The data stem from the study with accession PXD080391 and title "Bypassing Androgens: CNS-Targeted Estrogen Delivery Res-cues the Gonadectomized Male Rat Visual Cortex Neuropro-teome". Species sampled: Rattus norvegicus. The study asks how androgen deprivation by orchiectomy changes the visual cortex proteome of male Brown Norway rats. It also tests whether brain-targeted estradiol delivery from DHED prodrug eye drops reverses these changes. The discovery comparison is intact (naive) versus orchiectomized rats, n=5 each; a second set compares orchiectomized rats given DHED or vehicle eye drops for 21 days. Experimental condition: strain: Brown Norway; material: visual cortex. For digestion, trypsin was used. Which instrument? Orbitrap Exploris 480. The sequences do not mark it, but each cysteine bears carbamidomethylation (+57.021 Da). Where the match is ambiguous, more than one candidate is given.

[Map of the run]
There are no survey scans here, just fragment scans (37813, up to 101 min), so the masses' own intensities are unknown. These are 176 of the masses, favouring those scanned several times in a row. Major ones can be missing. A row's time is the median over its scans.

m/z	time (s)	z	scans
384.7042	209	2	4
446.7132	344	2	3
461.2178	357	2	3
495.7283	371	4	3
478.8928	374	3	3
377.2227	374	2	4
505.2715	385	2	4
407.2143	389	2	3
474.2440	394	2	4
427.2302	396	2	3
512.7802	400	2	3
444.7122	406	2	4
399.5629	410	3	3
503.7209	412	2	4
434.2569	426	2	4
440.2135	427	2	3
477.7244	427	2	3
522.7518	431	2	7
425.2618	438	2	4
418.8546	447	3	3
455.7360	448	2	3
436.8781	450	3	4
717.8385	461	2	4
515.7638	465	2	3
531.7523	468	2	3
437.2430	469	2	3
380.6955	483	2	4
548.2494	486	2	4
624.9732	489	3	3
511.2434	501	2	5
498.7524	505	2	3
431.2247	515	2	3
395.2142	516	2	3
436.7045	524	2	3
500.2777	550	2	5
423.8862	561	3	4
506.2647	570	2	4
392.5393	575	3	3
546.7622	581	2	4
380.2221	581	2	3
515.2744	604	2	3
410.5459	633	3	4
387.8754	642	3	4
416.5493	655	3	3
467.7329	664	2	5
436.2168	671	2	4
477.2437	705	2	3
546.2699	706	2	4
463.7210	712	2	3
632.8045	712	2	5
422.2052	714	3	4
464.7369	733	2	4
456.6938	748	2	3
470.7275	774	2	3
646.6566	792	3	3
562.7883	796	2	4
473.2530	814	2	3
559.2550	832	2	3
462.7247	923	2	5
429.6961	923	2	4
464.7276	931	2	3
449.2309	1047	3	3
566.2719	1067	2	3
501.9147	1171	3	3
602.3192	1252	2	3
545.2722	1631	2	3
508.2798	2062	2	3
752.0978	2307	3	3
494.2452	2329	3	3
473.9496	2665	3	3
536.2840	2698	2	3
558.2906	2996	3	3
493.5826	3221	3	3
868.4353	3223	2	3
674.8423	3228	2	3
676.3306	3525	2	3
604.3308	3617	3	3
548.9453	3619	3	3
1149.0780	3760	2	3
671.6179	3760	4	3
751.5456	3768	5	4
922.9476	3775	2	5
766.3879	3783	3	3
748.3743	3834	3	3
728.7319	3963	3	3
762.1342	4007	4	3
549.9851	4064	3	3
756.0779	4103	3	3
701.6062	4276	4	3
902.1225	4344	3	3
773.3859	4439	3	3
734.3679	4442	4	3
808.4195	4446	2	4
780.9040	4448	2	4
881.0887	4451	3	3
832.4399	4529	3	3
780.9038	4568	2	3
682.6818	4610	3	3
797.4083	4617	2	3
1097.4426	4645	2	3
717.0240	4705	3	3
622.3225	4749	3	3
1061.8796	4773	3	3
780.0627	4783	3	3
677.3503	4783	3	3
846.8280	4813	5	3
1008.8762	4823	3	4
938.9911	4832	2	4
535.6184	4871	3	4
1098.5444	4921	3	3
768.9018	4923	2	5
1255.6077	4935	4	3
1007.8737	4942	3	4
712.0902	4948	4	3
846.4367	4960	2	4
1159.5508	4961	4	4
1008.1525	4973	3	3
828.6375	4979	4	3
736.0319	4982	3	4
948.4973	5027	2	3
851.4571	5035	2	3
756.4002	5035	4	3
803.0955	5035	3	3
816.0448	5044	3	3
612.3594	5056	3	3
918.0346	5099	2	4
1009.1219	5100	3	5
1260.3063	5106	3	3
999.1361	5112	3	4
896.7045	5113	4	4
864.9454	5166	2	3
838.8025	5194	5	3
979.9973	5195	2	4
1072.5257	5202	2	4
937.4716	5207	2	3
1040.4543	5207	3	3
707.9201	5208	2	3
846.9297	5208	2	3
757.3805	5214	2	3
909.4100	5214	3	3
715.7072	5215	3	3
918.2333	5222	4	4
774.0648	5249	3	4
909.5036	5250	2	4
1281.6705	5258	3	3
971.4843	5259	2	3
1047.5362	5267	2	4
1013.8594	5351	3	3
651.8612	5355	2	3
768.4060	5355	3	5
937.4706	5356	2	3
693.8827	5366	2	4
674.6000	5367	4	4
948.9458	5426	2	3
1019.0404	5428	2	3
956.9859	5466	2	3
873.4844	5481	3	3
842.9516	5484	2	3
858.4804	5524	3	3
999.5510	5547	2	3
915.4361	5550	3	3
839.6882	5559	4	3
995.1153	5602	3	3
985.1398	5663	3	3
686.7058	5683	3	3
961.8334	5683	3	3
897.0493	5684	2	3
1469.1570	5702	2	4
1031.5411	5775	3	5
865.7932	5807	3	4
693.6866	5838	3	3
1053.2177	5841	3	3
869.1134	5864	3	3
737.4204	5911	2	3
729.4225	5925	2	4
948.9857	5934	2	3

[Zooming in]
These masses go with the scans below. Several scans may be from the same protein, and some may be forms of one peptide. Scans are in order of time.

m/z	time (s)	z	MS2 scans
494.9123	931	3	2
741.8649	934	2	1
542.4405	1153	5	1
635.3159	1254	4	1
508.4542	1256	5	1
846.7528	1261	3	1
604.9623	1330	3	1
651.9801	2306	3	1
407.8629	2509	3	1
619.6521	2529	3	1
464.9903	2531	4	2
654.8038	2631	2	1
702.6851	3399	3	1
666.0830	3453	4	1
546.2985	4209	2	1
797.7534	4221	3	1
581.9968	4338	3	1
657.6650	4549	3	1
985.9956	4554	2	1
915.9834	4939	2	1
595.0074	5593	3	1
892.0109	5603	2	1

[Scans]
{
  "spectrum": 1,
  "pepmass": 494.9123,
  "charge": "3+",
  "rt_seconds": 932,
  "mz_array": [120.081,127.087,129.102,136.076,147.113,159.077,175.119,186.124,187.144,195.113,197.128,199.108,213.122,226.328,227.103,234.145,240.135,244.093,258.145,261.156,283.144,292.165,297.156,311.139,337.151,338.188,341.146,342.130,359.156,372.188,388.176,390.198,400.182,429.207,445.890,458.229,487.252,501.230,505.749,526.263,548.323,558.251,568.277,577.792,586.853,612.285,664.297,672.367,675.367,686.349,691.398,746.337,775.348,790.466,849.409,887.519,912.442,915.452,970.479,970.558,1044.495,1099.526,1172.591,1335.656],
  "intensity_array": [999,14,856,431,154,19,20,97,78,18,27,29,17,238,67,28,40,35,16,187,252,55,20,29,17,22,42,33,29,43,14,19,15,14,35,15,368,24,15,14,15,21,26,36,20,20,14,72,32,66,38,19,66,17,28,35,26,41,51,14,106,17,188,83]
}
Peaks accounted for:
imm. F	120.081
y1-H2O	129.102
imm. Y	136.076
y4	487.252
a2	283.144
y10	1172.591
y2	261.156
y1	147.113
y9	1044.495
int. GK	186.124
y11	1335.656
y6	672.367
int. PE	227.103
int. YK	292.165
y3-H2O	372.188
int. PEN	341.146
y8	915.452
int. KE-H2O	240.135
y10-H2O++	577.792
y11+++	445.890
int. EN	244.093
b2	311.139
int. PE-CO	199.108
b4	568.277
int. KENE	501.230
y3	390.198
int. KE	258.145
y8++	458.229
int. NEGK	429.207
Suggested sequence: FYKENEGKPENK (99%)
Protein: Transcription elongation factor A like 5 (Tceal5, M0RDJ7)

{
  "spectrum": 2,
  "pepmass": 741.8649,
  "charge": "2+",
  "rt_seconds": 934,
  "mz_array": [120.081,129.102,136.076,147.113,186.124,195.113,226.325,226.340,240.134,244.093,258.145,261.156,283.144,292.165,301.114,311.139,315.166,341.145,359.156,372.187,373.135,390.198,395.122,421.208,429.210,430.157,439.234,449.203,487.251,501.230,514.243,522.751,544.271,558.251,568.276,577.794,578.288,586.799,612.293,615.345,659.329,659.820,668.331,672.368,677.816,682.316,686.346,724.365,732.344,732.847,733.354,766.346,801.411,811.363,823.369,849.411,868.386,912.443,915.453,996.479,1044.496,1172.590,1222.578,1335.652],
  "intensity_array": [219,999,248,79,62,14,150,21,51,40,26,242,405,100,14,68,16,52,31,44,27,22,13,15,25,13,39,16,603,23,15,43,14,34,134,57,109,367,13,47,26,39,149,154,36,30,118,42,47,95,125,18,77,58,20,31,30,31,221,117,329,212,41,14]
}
Same neutral mass as scan 1, at another charge and at about the same time. Shared peaks include scan 1's y2, y3, y4, y6, y8, y9, y10 and y11.
Peaks accounted for:
y1-H2O	129.102
y4	487.251
a2	283.144
y10++	586.799
y9	1044.496
imm. Y	136.076
y2	261.156
y8	915.453
imm. F	120.081
y10	1172.590
y6	672.368
y11++	668.331
b4	568.276
parent-NH3++	733.354
b8	996.479
y10-NH3++	578.288
int. YK	292.165
y1	147.113
y7	801.411
b2	311.139
int. GK	186.124
b6	811.363
y10-H2O++	577.794
int. PEN	341.145
int. KE-H2O	240.134
y5	615.345
y3-H2O	372.187
y9++	522.751
b10	1222.578
int. EN	244.093
y11-NH3++	659.820
b3	439.234
b7	868.386
b5	682.316
int. ENE	373.135
int. KE	258.145
y11-H2O++	659.329
int. NEGK	429.210
int. KENE	501.230
y3	390.198
int. EGK	315.166
y9-NH3++	514.243
int. YKE	421.208
int. NEG	301.114
y11	1335.652
int. ENEG	430.157
Suggested sequence: FYKENEGKPENK (99%)
Protein: Transcription elongation factor A like 5 (Tceal5, M0RDJ7)

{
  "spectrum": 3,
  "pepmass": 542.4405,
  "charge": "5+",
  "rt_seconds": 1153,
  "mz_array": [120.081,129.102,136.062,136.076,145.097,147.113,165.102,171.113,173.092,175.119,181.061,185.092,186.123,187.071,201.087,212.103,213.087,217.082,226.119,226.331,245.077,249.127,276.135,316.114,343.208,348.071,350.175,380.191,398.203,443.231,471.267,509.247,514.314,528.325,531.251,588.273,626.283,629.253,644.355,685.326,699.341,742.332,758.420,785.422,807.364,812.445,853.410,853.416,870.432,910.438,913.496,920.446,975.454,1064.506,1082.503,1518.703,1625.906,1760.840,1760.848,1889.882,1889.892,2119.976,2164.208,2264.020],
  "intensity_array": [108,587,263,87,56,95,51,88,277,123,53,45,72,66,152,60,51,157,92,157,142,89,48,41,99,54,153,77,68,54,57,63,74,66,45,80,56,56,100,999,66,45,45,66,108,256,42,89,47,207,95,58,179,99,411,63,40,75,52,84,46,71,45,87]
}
Peaks accounted for:
a2	173.092
b2	201.087
y1	175.119
y3	343.208
y22	2264.020
y18	1889.882
y17	1760.840
y20	2119.976
y5	528.325
y14	1518.703
y7	758.420
b3	316.114
Suggested sequence: AEDEGSTEEGGKADEDKSDTEGKPAR (90%)
Protein: Transcription elongation factor A like 5 (Tceal5, M0RDJ7)

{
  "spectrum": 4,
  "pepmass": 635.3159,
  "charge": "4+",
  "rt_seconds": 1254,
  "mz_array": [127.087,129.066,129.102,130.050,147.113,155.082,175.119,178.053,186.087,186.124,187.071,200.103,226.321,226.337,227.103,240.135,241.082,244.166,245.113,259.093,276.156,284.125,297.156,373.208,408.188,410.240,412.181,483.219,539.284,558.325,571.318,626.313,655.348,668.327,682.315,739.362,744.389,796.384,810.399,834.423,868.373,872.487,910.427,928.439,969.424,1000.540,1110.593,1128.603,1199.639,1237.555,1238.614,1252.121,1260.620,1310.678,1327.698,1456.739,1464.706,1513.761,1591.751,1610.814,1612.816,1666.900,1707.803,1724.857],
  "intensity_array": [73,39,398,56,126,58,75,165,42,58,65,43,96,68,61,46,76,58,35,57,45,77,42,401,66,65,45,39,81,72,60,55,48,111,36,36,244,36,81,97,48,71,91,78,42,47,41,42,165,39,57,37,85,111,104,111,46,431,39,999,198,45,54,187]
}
Peaks accounted for:
y15	1610.814
y14	1513.761
y3	373.208
y1-H2O	129.102
y7	744.389
y17	1724.857
y11	1199.639
y1	147.113
b6-NH3	668.327
y12-NH3	1310.678
y13	1456.739
y12	1327.698
y16++	834.423
b9-H2O	910.427
b5-NH3	539.284
b9	928.439
int. PGE	284.125
int. EE-H2O	241.082
int. GP-CO	127.087
y5	558.325
y8	872.487
int. EG	187.071
b4-NH3	410.240
int. PE	227.103
int. GK	186.124
int. GP	155.082
int. EE	259.093
y12-H2O++	655.348
y9	1000.540
y2	276.156
int. PGEQ	412.181
int. QA	200.103
y10	1128.603
b3-NH3	297.156
b2	186.087
y10-H2O	1110.593
int. PGEQA	483.219
b7-H2O	796.384
Suggested sequence: QGKLEEEGGPGEQAQQKGEGKPEK (99%)
Protein: Transcription elongation factor A like 5 (Tceal5, M0RDJ7)

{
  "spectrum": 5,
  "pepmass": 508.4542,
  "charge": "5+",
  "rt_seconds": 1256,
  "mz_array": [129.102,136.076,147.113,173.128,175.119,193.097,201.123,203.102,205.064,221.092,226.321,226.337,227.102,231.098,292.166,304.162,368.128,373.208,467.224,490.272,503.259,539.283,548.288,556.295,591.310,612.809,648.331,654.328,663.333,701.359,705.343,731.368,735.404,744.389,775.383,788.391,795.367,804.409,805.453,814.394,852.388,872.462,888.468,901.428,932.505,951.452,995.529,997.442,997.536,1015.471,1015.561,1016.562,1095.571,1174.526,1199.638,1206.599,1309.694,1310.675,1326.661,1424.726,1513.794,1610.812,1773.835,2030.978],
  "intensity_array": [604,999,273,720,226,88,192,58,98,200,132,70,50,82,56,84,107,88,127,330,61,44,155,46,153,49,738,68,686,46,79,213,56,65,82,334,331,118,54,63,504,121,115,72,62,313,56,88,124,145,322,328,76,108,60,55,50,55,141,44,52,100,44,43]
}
The same neutral mass as scan 4, at another charge and at about the same time. Recurring here: scan 4's y1, y3, y7, y11 and y15.
Peaks accounted for:
y1-H2O	129.102
y1	147.113
y15	1610.812
y3	373.208
y7	744.389
b7	814.394
y11	1199.638
y12-NH3	1310.675
y12-H2O	1309.694
y10-NH3++	556.295
b5-NH3	539.283
Suggested sequence: QGKLEEEGGPGEQAQQKGEGKPEK (90%)
Protein: Transcription elongation factor A like 5 (Tceal5, M0RDJ7)
Looks chimeric with: YGM[Oxidation]GTSVER/2 at m/z 508.23, with y1 175.119, b2 221.092, y2 304.162, b3 368.128, y5 591.310, y6 648.331, y7 795.367, y8 852.388

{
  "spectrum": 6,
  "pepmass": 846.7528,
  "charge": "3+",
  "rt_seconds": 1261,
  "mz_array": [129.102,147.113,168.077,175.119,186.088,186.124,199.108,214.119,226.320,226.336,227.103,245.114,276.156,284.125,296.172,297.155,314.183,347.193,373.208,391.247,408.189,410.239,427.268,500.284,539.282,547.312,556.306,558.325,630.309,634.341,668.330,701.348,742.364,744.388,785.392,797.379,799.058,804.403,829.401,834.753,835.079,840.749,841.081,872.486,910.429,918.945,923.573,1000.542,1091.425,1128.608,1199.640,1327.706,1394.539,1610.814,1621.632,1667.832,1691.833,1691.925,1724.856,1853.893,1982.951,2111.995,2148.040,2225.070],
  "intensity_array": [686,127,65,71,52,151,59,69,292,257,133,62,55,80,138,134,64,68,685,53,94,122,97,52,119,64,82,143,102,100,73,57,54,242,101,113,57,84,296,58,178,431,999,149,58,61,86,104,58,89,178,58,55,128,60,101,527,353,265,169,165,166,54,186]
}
Same neutral mass as scan 5, in a different charge state and at about the same time. The peaks in common include that scan's y1, y3, y7, y11 and y15.
Peaks accounted for:
parent-NH3+++	841.081
y1-H2O	129.102
y3	373.208
parent-H2O+++	840.749
y17	1724.856
y7	744.388
y21	2225.070
y11	1199.640
y18	1853.893
y20	2111.995
y19	1982.951
int. GK	186.124
y8	872.486
y5	558.325
b3-H2O	296.172
b3-NH3	297.155
int. PE	227.103
y15	1610.814
y1	147.113
b4-NH3	410.239
b5-NH3	539.282
y9	1000.542
y16	1667.832
b4	427.268
y10	1128.608
b5	556.306
int. PGE	284.125
b6-NH3	668.330
b2-H2O	168.077
b3	314.183
y18-NH3++	918.945
int. PE-CO	199.108
b9-H2O	910.429
y12	1327.706
y2	276.156
b21-H2O	2148.040
y21+++	742.364
b2	186.088
Suggested sequence: QGKLEEEGGPGEQAQQKGEGKPEK (99%)
Protein: Transcription elongation factor A like 5 (Tceal5, M0RDJ7)

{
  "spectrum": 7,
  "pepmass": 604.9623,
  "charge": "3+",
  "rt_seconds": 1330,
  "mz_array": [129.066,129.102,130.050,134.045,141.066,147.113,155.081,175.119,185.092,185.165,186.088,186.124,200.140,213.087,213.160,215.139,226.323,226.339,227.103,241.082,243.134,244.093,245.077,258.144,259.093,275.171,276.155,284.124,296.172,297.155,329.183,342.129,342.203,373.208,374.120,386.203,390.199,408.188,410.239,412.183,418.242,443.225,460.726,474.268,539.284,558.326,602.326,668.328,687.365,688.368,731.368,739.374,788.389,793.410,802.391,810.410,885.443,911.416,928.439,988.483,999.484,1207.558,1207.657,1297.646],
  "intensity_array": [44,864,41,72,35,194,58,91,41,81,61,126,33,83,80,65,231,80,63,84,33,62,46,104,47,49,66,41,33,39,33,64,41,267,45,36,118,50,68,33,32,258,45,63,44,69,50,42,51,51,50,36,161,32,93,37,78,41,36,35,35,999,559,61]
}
Against scan 4, the neutral mass is about 725.37 Da lighter. Recurring here: scan 4's b2, b9 and y1. Shifted by that mass: that scan's y9 to 275.171 (y2 here), y11 to 474.268 (y4 here), y12 to 602.326 (y5 here), y13 to 731.368 (y6 here), y14 to 788.389 (y7 here).
Peaks accounted for:
y1-H2O	129.102
y8++	443.225
y1	147.113
y7	788.389
y2-NH3	258.144
y8	885.443
b4-NH3	410.239
y4	474.268
int. EGG	244.093
b2	186.088
y5	602.326
y6	731.368
y2	275.171
b5-NH3	539.284
b6-NH3	668.328
int. PGE	284.124
b9-NH3	911.416
b3-NH3	297.155
b9	928.439
y3-NH3	386.203
y10	999.484
int. PGEQ	412.183
b3-H2O	296.172
Suggested sequence: QGKLEEEGGPGEQAQQK (99%)
Protein: Transcription elongation factor A like 5 (Tceal5, M0RDJ7)

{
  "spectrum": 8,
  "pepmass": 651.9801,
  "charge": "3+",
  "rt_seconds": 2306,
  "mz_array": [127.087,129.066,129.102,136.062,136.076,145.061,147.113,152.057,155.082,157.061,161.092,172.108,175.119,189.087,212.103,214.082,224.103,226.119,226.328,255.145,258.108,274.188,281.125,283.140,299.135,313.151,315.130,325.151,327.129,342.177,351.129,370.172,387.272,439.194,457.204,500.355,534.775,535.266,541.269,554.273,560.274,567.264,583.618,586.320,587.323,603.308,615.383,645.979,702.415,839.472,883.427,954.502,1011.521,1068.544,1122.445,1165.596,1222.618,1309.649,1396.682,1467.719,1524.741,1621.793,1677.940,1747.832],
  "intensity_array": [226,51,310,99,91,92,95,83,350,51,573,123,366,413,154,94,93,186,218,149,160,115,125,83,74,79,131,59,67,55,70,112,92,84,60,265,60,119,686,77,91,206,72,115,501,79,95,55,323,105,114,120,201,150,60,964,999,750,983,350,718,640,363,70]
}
Peaks accounted for:
y12	1222.618
y14	1396.682
y11	1165.596
y13	1309.649
y16	1524.741
y17	1621.793
a2	161.092
b2	189.087
y1	175.119
int. GP	155.082
y15	1467.719
y6	702.415
y4	500.355
int. GP-CO	127.087
y9	1011.521
int. PGA	226.119
b3-H2O	258.108
int. GPG	212.103
y10	1068.544
b4-H2O	315.130
y8	954.502
y2	274.188
y19++	883.427
y7	839.472
y5	615.383
int. SG	145.061
y3	387.272
y18+++	560.274
int. GPGA	283.140
int. PGAS	313.151
int. SGPG	299.135
y19-H2O	1747.832
int. PGGD	327.129
int. PGASSG	457.204
y10++	534.775
parent-H2O+++	645.979
int. GA	129.066
Suggested sequence: TSSGPGASSGPGGDHSDLIVR (99%)
Protein: a variant or close relative of Pyrroline-5-carboxylate reductase 3 (Pycr3, A0A8I5Y6S6)

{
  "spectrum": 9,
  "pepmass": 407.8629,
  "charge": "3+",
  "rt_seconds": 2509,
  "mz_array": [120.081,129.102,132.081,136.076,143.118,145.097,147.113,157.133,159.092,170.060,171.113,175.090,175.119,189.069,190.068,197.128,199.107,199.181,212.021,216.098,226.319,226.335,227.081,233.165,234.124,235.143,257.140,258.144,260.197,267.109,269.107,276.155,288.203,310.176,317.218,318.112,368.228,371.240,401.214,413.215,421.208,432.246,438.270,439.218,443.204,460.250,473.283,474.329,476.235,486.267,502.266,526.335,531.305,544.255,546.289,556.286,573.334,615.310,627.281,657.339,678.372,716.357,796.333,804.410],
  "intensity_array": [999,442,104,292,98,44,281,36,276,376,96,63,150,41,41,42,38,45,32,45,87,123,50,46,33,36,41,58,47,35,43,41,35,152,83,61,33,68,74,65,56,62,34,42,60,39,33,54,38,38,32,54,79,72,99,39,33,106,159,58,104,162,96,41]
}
Peaks accounted for:
imm. F	120.081
y1-H2O	129.102
y1	147.113
y4	544.255
y3	413.215
a2	175.090
y5	657.339
y2-H2O	258.144
y2	276.155
y6	804.410
Suggested sequence: MATNFLMHEK (99%)
Protein: Pyrroline-5-carboxylate reductase 3 (Pycr3, A0A8I5Y6S6)

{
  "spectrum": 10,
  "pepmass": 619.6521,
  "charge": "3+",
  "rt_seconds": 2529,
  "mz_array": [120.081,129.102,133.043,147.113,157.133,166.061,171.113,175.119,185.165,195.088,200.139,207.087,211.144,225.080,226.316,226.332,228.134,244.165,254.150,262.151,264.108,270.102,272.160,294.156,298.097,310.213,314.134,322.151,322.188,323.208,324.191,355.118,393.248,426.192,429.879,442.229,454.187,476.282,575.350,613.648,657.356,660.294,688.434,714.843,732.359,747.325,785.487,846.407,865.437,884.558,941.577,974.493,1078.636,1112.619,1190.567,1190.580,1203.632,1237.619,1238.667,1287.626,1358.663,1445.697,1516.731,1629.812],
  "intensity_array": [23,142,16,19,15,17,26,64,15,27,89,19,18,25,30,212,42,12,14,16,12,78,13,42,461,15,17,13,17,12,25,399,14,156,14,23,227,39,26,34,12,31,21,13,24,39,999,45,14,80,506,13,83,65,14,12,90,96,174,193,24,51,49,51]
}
Peaks accounted for:
y10	1287.626
b12	1238.667
a2	200.139
y1	175.119
y14	1629.812
y12	1445.697
y13	1516.731
y6	846.407
b2	228.134
parent-H2O+++	613.648
b3-NH3	324.191
y5	732.359
y11	1358.663
imm. F	120.081
y2	322.188
imm. C(cam)	133.043
b9-H2O	865.437
y12-NH3++	714.843
y7	974.493
y9	1190.580
b3-H2O	323.208
Suggested sequence: QVLASAPTDKNLCHFR (99%)
Protein: Pyrroline-5-carboxylate reductase 3 (Pycr3, A0A8I5Y6S6)
Looks chimeric with: CHGVPLVTISR/2 at m/z 619.84, with y2 262.151, b2 298.097, b3 355.118, b4 454.187, y4 476.282, y5 575.350, y6 688.434, y7 785.487, y8 884.558, y9 941.577, y10 1078.636

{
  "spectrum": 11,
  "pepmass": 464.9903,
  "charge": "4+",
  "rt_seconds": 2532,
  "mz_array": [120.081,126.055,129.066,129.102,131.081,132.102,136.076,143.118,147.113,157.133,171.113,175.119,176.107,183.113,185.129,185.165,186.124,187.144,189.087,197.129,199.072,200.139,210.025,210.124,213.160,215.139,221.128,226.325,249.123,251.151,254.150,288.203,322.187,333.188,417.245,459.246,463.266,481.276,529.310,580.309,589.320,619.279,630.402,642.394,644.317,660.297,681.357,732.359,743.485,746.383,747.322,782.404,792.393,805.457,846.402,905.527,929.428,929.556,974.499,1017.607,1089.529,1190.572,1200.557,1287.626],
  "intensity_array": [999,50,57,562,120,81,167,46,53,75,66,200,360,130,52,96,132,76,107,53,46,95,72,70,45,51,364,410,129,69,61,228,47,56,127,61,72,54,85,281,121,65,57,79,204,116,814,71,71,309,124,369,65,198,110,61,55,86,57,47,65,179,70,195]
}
The same neutral mass as scan 10, in a different charge state and at about the same time. The peaks in common include that scan's y1, y2, y5, y6, y7, y9 and y10.
Peaks accounted for:
imm. F	120.081
y10++	644.317
y1	175.119
y10	1287.626
y9	1190.572
y6	846.402
a2	200.139
y5	732.359
b2-H2O	210.124
y4	619.279
y8	1089.529
y3	459.246
y7	974.499
b5-H2O	481.276
y2	322.187
Suggested sequence: QVLASAPTDKNLCHFR (99%)
Protein: Pyrroline-5-carboxylate reductase 3 (Pycr3, A0A8I5Y6S6)
Looks chimeric with: ESGTLVYIEKPR/3 at m/z 464.59, with y4 529.310, y5 642.394, y6 805.457, y8 1017.607

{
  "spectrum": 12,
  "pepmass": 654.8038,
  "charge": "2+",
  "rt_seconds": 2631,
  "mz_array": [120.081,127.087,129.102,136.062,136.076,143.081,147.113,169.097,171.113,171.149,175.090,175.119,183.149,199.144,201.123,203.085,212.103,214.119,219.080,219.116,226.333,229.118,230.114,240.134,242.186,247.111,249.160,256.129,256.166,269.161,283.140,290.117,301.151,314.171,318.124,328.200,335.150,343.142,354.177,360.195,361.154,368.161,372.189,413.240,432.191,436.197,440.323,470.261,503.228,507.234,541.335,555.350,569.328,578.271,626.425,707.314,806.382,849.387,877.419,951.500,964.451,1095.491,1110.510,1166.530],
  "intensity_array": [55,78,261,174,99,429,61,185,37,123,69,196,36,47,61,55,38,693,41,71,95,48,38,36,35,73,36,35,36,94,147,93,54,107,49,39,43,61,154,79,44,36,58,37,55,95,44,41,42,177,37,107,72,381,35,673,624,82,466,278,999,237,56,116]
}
Peaks accounted for:
y9	964.451
b3	214.119
y6	707.314
y7	806.382
y8	877.419
b2	143.081
y5	578.271
y10	1095.491
y1	175.119
y4	507.234
y11	1166.530
y3	436.197
int. AMS	290.117
int. AM-CO	175.090
int. VE-CO	201.123
int. AM	203.085
b5	432.191
y2-NH3	318.124
int. VE	229.118
int. AAMS	361.154
y2	335.150
b6	503.228
int. MS	219.080
int. AV	171.113
Suggested sequence: AAAMSAVEAATCR (99%)
Protein: Pyrroline-5-carboxylate reductase 3 (Pycr3, A0A8I5Y6S6)

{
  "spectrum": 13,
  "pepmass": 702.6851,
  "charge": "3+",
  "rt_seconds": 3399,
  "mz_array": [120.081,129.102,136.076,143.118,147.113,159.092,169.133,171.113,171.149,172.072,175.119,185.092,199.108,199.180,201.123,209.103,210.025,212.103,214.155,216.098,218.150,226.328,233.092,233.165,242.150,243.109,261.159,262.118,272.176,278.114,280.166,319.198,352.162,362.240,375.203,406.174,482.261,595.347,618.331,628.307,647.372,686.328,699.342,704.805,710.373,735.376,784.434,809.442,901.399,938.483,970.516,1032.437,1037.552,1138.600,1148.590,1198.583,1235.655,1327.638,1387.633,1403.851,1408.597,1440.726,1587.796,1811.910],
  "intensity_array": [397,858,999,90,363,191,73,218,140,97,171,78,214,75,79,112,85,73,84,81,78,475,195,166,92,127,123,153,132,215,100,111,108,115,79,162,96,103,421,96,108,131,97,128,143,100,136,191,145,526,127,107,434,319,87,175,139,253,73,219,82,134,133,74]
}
Peaks accounted for:
imm. Y	136.076
y1-H2O	129.102
imm. F	120.081
y1	147.113
y11	1327.638
b2	278.114
imm. W	159.092
b3	406.174
y7	784.434
y12	1440.726
y13	1587.796
y8	970.516
y3	362.240
y6	647.372
int. FIN	375.203
y15-NH3	1811.910
Suggested sequence: YNQLFINNEWHDAVSKK (99%)
Protein: Aldehyde dehydrogenase X, mitochondrial (Aldh1b1, Q66HF8)

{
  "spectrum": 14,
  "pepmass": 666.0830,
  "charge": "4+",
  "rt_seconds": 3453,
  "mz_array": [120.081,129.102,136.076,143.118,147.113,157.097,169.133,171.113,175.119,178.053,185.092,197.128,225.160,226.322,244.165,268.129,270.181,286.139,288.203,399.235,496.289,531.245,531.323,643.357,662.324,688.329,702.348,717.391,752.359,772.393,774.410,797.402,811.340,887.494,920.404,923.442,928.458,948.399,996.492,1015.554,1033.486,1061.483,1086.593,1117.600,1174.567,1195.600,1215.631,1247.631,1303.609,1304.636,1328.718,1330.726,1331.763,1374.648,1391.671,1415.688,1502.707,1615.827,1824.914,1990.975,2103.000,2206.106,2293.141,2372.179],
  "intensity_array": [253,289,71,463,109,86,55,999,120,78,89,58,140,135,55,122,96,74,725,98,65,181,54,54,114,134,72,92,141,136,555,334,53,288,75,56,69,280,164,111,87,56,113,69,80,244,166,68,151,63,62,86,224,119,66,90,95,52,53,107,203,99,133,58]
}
Peaks accounted for:
y1-H2O	129.102
imm. F	120.081
b7	772.393
y5-H2O	662.324
y1	147.113
b4	399.235
y12-NH3	1415.688
y10	1247.631
b5	496.289
y11	1304.636
y7	923.442
b6	643.357
Suggested sequence: KVGNPFELDTQQGPQVDKEQFEK (90%)
Protein: Aldehyde dehydrogenase X, mitochondrial (Aldh1b1, Q66HF8)

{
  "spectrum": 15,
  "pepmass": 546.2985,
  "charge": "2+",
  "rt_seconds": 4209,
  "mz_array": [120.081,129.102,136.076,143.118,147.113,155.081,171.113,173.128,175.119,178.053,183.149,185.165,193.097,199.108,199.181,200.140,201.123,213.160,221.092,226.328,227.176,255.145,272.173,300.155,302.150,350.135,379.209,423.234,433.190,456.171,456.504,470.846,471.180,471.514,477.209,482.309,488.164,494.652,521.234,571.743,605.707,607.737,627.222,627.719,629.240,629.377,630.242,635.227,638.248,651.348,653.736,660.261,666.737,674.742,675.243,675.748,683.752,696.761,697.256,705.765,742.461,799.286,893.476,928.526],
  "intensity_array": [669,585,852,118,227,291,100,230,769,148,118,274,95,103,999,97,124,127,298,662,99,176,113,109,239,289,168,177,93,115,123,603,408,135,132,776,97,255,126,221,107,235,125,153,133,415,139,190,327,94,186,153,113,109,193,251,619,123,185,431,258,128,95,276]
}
Peaks accounted for:
imm. Y	136.076
y4	482.309
y1	175.119
imm. F	120.081
y5	629.377
b2	221.092
b3	350.135
y8	928.526
y6	742.461
y2-NH3	255.145
y2	272.173
int. GEL	300.155
a2	193.097
Suggested sequence: YGELFPLPR (99%)
Protein: tryptophan--tRNA ligase (Wars2, F1M8H2)

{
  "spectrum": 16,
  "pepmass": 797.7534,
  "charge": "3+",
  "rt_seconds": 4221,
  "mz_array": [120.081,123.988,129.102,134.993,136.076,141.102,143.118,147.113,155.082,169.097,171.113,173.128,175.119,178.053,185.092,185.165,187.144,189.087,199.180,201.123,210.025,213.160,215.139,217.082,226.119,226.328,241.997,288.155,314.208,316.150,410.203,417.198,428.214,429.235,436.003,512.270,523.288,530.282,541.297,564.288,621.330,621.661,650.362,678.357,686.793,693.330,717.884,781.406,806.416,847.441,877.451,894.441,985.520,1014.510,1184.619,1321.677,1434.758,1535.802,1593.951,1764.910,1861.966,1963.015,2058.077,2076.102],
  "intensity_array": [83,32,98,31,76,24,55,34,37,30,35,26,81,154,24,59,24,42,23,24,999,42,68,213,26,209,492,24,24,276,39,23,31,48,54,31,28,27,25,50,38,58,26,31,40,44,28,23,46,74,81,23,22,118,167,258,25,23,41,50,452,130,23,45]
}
Peaks accounted for:
y18	1861.966
b3	316.150
y12	1321.677
b2	217.082
y11	1184.619
y19	1963.015
y9	1014.510
imm. F	120.081
y1	175.119
y8	877.451
y16++	847.441
int. LT	215.139
int. VL-CO	185.165
int. GL-CO	143.118
y17	1764.910
y5	564.288
b4	429.235
y7	806.416
y20	2076.102
y6	693.330
a2	189.087
int. VL	213.160
int. GL	171.113
int. LEQG	428.214
b5-H2O	512.270
int. PA	169.097
y13++	717.884
b5	530.282
int. PAG	226.119
y13	1434.758
int. PAGTTI	541.297
int. LT-CO	187.144
int. VLT	314.208
a3	288.155
int. PA-CO	141.102
y20-H2O	2058.077
y14	1535.802
Suggested sequence: TDVLTPAGTTIHGLHALEQGGFR (99%)
Protein: Pyrroline-5-carboxylate reductase 3 (Pycr3, A0A8I5Y6S6)

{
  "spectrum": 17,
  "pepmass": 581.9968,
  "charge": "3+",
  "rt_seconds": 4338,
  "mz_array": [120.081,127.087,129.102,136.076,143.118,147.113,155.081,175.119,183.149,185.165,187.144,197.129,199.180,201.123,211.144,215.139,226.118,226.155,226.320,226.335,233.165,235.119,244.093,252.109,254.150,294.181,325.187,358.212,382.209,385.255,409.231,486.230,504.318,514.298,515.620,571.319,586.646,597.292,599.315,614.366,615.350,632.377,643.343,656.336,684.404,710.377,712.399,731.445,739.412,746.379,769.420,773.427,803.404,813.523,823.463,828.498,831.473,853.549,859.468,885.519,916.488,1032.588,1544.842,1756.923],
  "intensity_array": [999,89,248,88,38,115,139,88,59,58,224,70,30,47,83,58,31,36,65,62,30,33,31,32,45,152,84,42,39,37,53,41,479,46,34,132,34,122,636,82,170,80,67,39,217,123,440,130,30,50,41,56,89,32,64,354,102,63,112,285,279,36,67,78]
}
Peaks accounted for:
imm. F	120.081
b5	599.315
y4	504.318
b6	712.399
y7	828.498
y8	885.519
b8	916.488
y1-H2O	129.102
a6	684.404
y5-NH3	615.350
y2	294.181
int. GP	155.081
a5	571.319
y6	731.445
y1	147.113
b7	859.468
a7	831.473
int. GP-CO	127.087
int. PVQ	325.187
int. PL	211.144
y5	632.377
int. PV	197.129
int. PL-CO	183.149
int. GPV	254.150
int. PLF	358.212
int. AREE	486.230
int. GPVQ	382.209
y9	1032.588
int. QP	226.118
Suggested sequence: IAREEIFGPVQPLFK (99%)
Protein: Aldehyde dehydrogenase X, mitochondrial (Aldh1b1, Q66HF8)
Looks chimeric with: IVNHPTMLQDPDVREFLEKEELPR/5 at m/z 581.90, with y1 175.119, y3 385.255, y4 514.298, y5 643.343, y12 1544.842, y14 1756.923

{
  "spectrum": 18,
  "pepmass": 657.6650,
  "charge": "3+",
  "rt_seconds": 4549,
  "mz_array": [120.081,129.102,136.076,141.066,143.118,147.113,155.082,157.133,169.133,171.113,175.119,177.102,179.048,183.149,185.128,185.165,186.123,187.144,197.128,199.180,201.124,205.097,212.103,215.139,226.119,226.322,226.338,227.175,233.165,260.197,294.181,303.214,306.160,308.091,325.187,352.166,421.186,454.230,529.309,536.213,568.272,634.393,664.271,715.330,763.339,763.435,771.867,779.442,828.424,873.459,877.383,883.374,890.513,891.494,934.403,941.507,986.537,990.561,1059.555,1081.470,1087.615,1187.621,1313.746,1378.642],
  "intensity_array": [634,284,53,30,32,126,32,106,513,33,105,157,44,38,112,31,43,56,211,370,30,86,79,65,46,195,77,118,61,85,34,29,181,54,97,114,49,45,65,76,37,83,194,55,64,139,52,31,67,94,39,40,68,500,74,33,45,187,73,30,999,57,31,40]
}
Peaks accounted for:
imm. F	120.081
y5	664.271
y2	306.160
a2	177.102
b3	352.166
y1	175.119
b2	205.097
y4	536.213
y8	934.403
b8	890.513
y6	763.339
y3	421.186
y12	1378.642
y7	877.383
y9	1081.470
Suggested sequence: GFFIKPTVFGNVQDDMR (99%)
Protein: Aldehyde dehydrogenase X, mitochondrial (Aldh1b1, Q66HF8)
Looks chimeric with: LLPVQENFLLK/2 at m/z 657.40, with y1 147.113, b2 227.175, y2 260.197, y5 634.393, y6 763.435, y7 891.494, b8 941.507, y8 990.561, y9 1087.615

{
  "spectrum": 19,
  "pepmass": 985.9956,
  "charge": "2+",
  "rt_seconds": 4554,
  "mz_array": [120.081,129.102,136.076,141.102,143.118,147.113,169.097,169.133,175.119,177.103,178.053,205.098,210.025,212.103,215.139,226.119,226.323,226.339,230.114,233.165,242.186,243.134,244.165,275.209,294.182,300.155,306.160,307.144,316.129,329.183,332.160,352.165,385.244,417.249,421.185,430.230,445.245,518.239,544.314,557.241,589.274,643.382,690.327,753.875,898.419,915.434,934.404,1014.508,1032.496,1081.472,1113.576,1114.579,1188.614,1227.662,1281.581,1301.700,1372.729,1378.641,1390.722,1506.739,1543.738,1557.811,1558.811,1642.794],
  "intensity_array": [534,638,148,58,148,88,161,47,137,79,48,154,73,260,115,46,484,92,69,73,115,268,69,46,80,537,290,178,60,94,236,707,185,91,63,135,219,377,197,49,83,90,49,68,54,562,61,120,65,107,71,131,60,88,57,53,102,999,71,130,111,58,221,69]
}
The same neutral mass as scan 18, in a different charge state and at about the same time. The peaks in common include scan 18's b2, b3, y1, y2, y3, y8, y9 and y12.
Peaks accounted for:
y12	1378.641
b3	352.165
imm. F	120.081
y2	306.160
int. PTVF	445.245
b2	205.098
y1	175.119
y13	1506.739
y9	1081.472
a2	177.103
y13++	753.875
y3	421.185
y8	934.404
y11	1281.581
Suggested sequence: GFFIKPTVFGNVQDDMR (99%)
Protein: Aldehyde dehydrogenase X, mitochondrial (Aldh1b1, Q66HF8)

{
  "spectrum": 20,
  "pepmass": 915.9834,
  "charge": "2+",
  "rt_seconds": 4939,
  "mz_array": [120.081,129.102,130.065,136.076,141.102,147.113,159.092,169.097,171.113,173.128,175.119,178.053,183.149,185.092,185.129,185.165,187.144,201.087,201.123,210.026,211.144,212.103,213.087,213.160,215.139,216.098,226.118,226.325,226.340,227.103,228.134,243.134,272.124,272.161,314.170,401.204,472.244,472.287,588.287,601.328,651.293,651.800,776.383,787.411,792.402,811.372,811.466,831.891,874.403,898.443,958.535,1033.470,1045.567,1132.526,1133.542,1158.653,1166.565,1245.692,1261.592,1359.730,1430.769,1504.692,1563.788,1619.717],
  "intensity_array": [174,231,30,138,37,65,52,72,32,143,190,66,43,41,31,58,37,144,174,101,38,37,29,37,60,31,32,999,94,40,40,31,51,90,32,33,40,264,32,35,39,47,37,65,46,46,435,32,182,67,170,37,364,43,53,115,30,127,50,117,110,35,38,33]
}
Peaks accounted for:
y7	811.466
y9	1045.567
y4	472.287
y1	175.119
b2	201.123
imm. F	120.081
y8	958.535
int. AE	201.087
a2	173.128
y11	1245.692
y12	1359.730
y10	1158.653
y13	1430.769
b3	272.161
int. LE-CO	215.139
int. AEA	272.124
int. PL-CO	183.149
b5	472.244
int. EP	227.103
int. PL	211.144
y5	601.328
b4	401.204
int. LAE	314.170
int. LE	243.134
int. LA	185.129
Suggested sequence: SLAEANSLSFPLEPLSR (99%)
Protein: Similar to 5730405I09Rik protein (Predicted), isoform CRA_b (RGD1565969_predicted, A6KPN3)

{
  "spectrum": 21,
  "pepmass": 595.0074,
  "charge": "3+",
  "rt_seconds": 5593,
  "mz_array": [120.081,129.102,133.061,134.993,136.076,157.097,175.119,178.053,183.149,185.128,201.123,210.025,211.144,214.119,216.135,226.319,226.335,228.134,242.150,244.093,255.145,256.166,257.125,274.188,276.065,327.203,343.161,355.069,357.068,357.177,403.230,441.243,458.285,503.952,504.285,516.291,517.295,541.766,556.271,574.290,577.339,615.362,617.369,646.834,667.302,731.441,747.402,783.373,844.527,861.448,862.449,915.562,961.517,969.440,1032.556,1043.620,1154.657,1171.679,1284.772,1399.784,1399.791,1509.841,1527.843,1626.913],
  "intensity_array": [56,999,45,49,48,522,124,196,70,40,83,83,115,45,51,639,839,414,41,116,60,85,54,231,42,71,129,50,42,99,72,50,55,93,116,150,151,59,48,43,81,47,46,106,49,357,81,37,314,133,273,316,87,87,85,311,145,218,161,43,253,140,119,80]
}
Peaks accounted for:
a2	129.102
b2	157.097
int. VQ	228.134
y6	731.441
y8	915.562
y7	844.527
y9	1043.620
y12	1399.791
y2	274.188
y10	1171.679
y11	1284.772
y10-NH3	1154.657
int. VQD	343.161
y1	175.119
y13	1527.843
int. QD	244.093
int. QDL	357.177
b3	256.166
int. IS	201.123
y10-H2O++	577.339
y14	1626.913
y3	403.230
int. VVQ	327.203
y8++	458.285
int. QQ	257.125
int. SK	216.135
int. LQQA	441.243
int. LQ	242.150
int. AI	185.128
Suggested sequence: GVVQDLQQAISKLEVR (99%)
Protein: Pyrroline-5-carboxylate reductase 3 (Pycr3, A0A8I5Y6S6)

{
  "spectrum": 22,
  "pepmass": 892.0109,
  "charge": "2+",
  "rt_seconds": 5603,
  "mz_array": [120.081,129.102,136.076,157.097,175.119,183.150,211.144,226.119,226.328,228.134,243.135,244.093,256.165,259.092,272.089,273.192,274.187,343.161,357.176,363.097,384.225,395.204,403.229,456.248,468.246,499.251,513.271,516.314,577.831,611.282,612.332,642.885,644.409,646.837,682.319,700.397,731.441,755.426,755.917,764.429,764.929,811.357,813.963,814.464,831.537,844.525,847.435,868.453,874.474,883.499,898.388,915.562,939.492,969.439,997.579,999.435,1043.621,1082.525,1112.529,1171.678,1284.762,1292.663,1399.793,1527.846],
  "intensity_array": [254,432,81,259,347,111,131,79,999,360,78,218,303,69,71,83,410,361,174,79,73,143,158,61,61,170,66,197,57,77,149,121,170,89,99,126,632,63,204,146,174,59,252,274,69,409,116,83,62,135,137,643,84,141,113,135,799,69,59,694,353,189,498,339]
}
Same neutral mass as scan 21, in a different charge state and at about the same time. Shared peaks include scan 21's y6, y7, y8, y9, y10, y11, y12 and y13.
Peaks accounted for:
y9	1043.621
y10	1171.678
y8	915.562
y6	731.441
y12	1399.793
a2	129.102
y2	274.187
y7	844.525
int. VQD	343.161
int. VQ	228.134
y11	1284.762
y1	175.119
y13	1527.846
b3	256.165
y14++ M+1	814.464
b2	157.097
y14++	813.963
int. QD	244.093
y13-NH3++	755.917
y4	516.314
y13++ M+1	764.929
int. QDL	357.176
b5	499.251
y5	644.409
y3	403.229
b6	612.332
y13++	764.429
parent-NH3++	883.499
y12++	700.397
y11++	642.885
b9	939.492
b8	868.453
int. LE	243.135
b4	384.225
int. VQDL	456.248
y10-NH3++	577.831
Suggested sequence: GVVQDLQQAISKLEVR (99%)
Protein: Pyrroline-5-carboxylate reductase 3 (Pycr3, A0A8I5Y6S6)
Looks chimeric with: LSEEEILENQDLFLTSEATDYGR/3 at m/z 891.42, with y3 395.204, y5 611.282, y6 682.319, y7 811.357, y8 898.388, y9 999.435

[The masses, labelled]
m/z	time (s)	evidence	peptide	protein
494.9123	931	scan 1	FYKENEGKPENK	Tceal5
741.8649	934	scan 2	FYKENEGKPENK	Tceal5
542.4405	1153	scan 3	AEDEGSTEEGGKADEDKSDTEGKPAR	Tceal5
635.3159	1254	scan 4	QGKLEEEGGPGEQAQQKGEGKPEK	Tceal5
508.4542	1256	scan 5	QGKLEEEGGPGEQAQQKGEGKPEK	Tceal5
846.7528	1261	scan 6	QGKLEEEGGPGEQAQQKGEGKPEK	Tceal5
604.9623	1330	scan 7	QGKLEEEGGPGEQAQQK	Tceal5
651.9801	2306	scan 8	TSSGPGASSGPGGDHSDLIVR	a variant or close relative of Pycr3
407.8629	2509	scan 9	MATNFLMHEK	Pycr3
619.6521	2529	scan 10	QVLASAPTDKNLCHFR	Pycr3
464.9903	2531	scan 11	QVLASAPTDKNLCHFR	Pycr3
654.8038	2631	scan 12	AAAMSAVEAATCR	Pycr3
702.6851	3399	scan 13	YNQLFINNEWHDAVSKK	Aldh1b1
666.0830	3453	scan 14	KVGNPFELDTQQGPQVDKEQFEK	Aldh1b1
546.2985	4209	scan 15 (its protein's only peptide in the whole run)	YGELFPLPR	Wars2 (rests on one peptide)
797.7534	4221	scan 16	TDVLTPAGTTIHGLHALEQGGFR	Pycr3
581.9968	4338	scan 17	IAREEIFGPVQPLFK	Aldh1b1
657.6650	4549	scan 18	GFFIKPTVFGNVQDDMR	Aldh1b1
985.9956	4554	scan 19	GFFIKPTVFGNVQDDMR	Aldh1b1
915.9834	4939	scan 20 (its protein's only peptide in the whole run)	SLAEANSLSFPLEPLSR	Similar to 5730405I09Rik protein (Predicted), isoform CRA_b (A6KPN3) (rests on one peptide)
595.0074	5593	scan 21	GVVQDLQQAISKLEVR	Pycr3
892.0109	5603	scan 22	GVVQDLQQAISKLEVR	Pycr3

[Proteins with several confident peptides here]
- Scans 1, 2, 3, 4, 5, 6 and 7: 4 peptides of Transcription elongation factor A like 5 (Tceal5, M0RDJ7). These scans cover residues 39-50 and 53-102 of its 235 residues.
- Scans 8, 9, 10, 11, 12, 16, 21 and 22: 6 peptides of Pyrroline-5-carboxylate reductase 3 (Pycr3, A0A8I5Y6S6) or of its close relatives.
- Scans 13, 14, 17, 18 and 19: 4 peptides of Aldehyde dehydrogenase X, mitochondrial (Aldh1b1, Q66HF8). These scans cover residues 38-54, 349-371 and 397-428 of its 519 residues.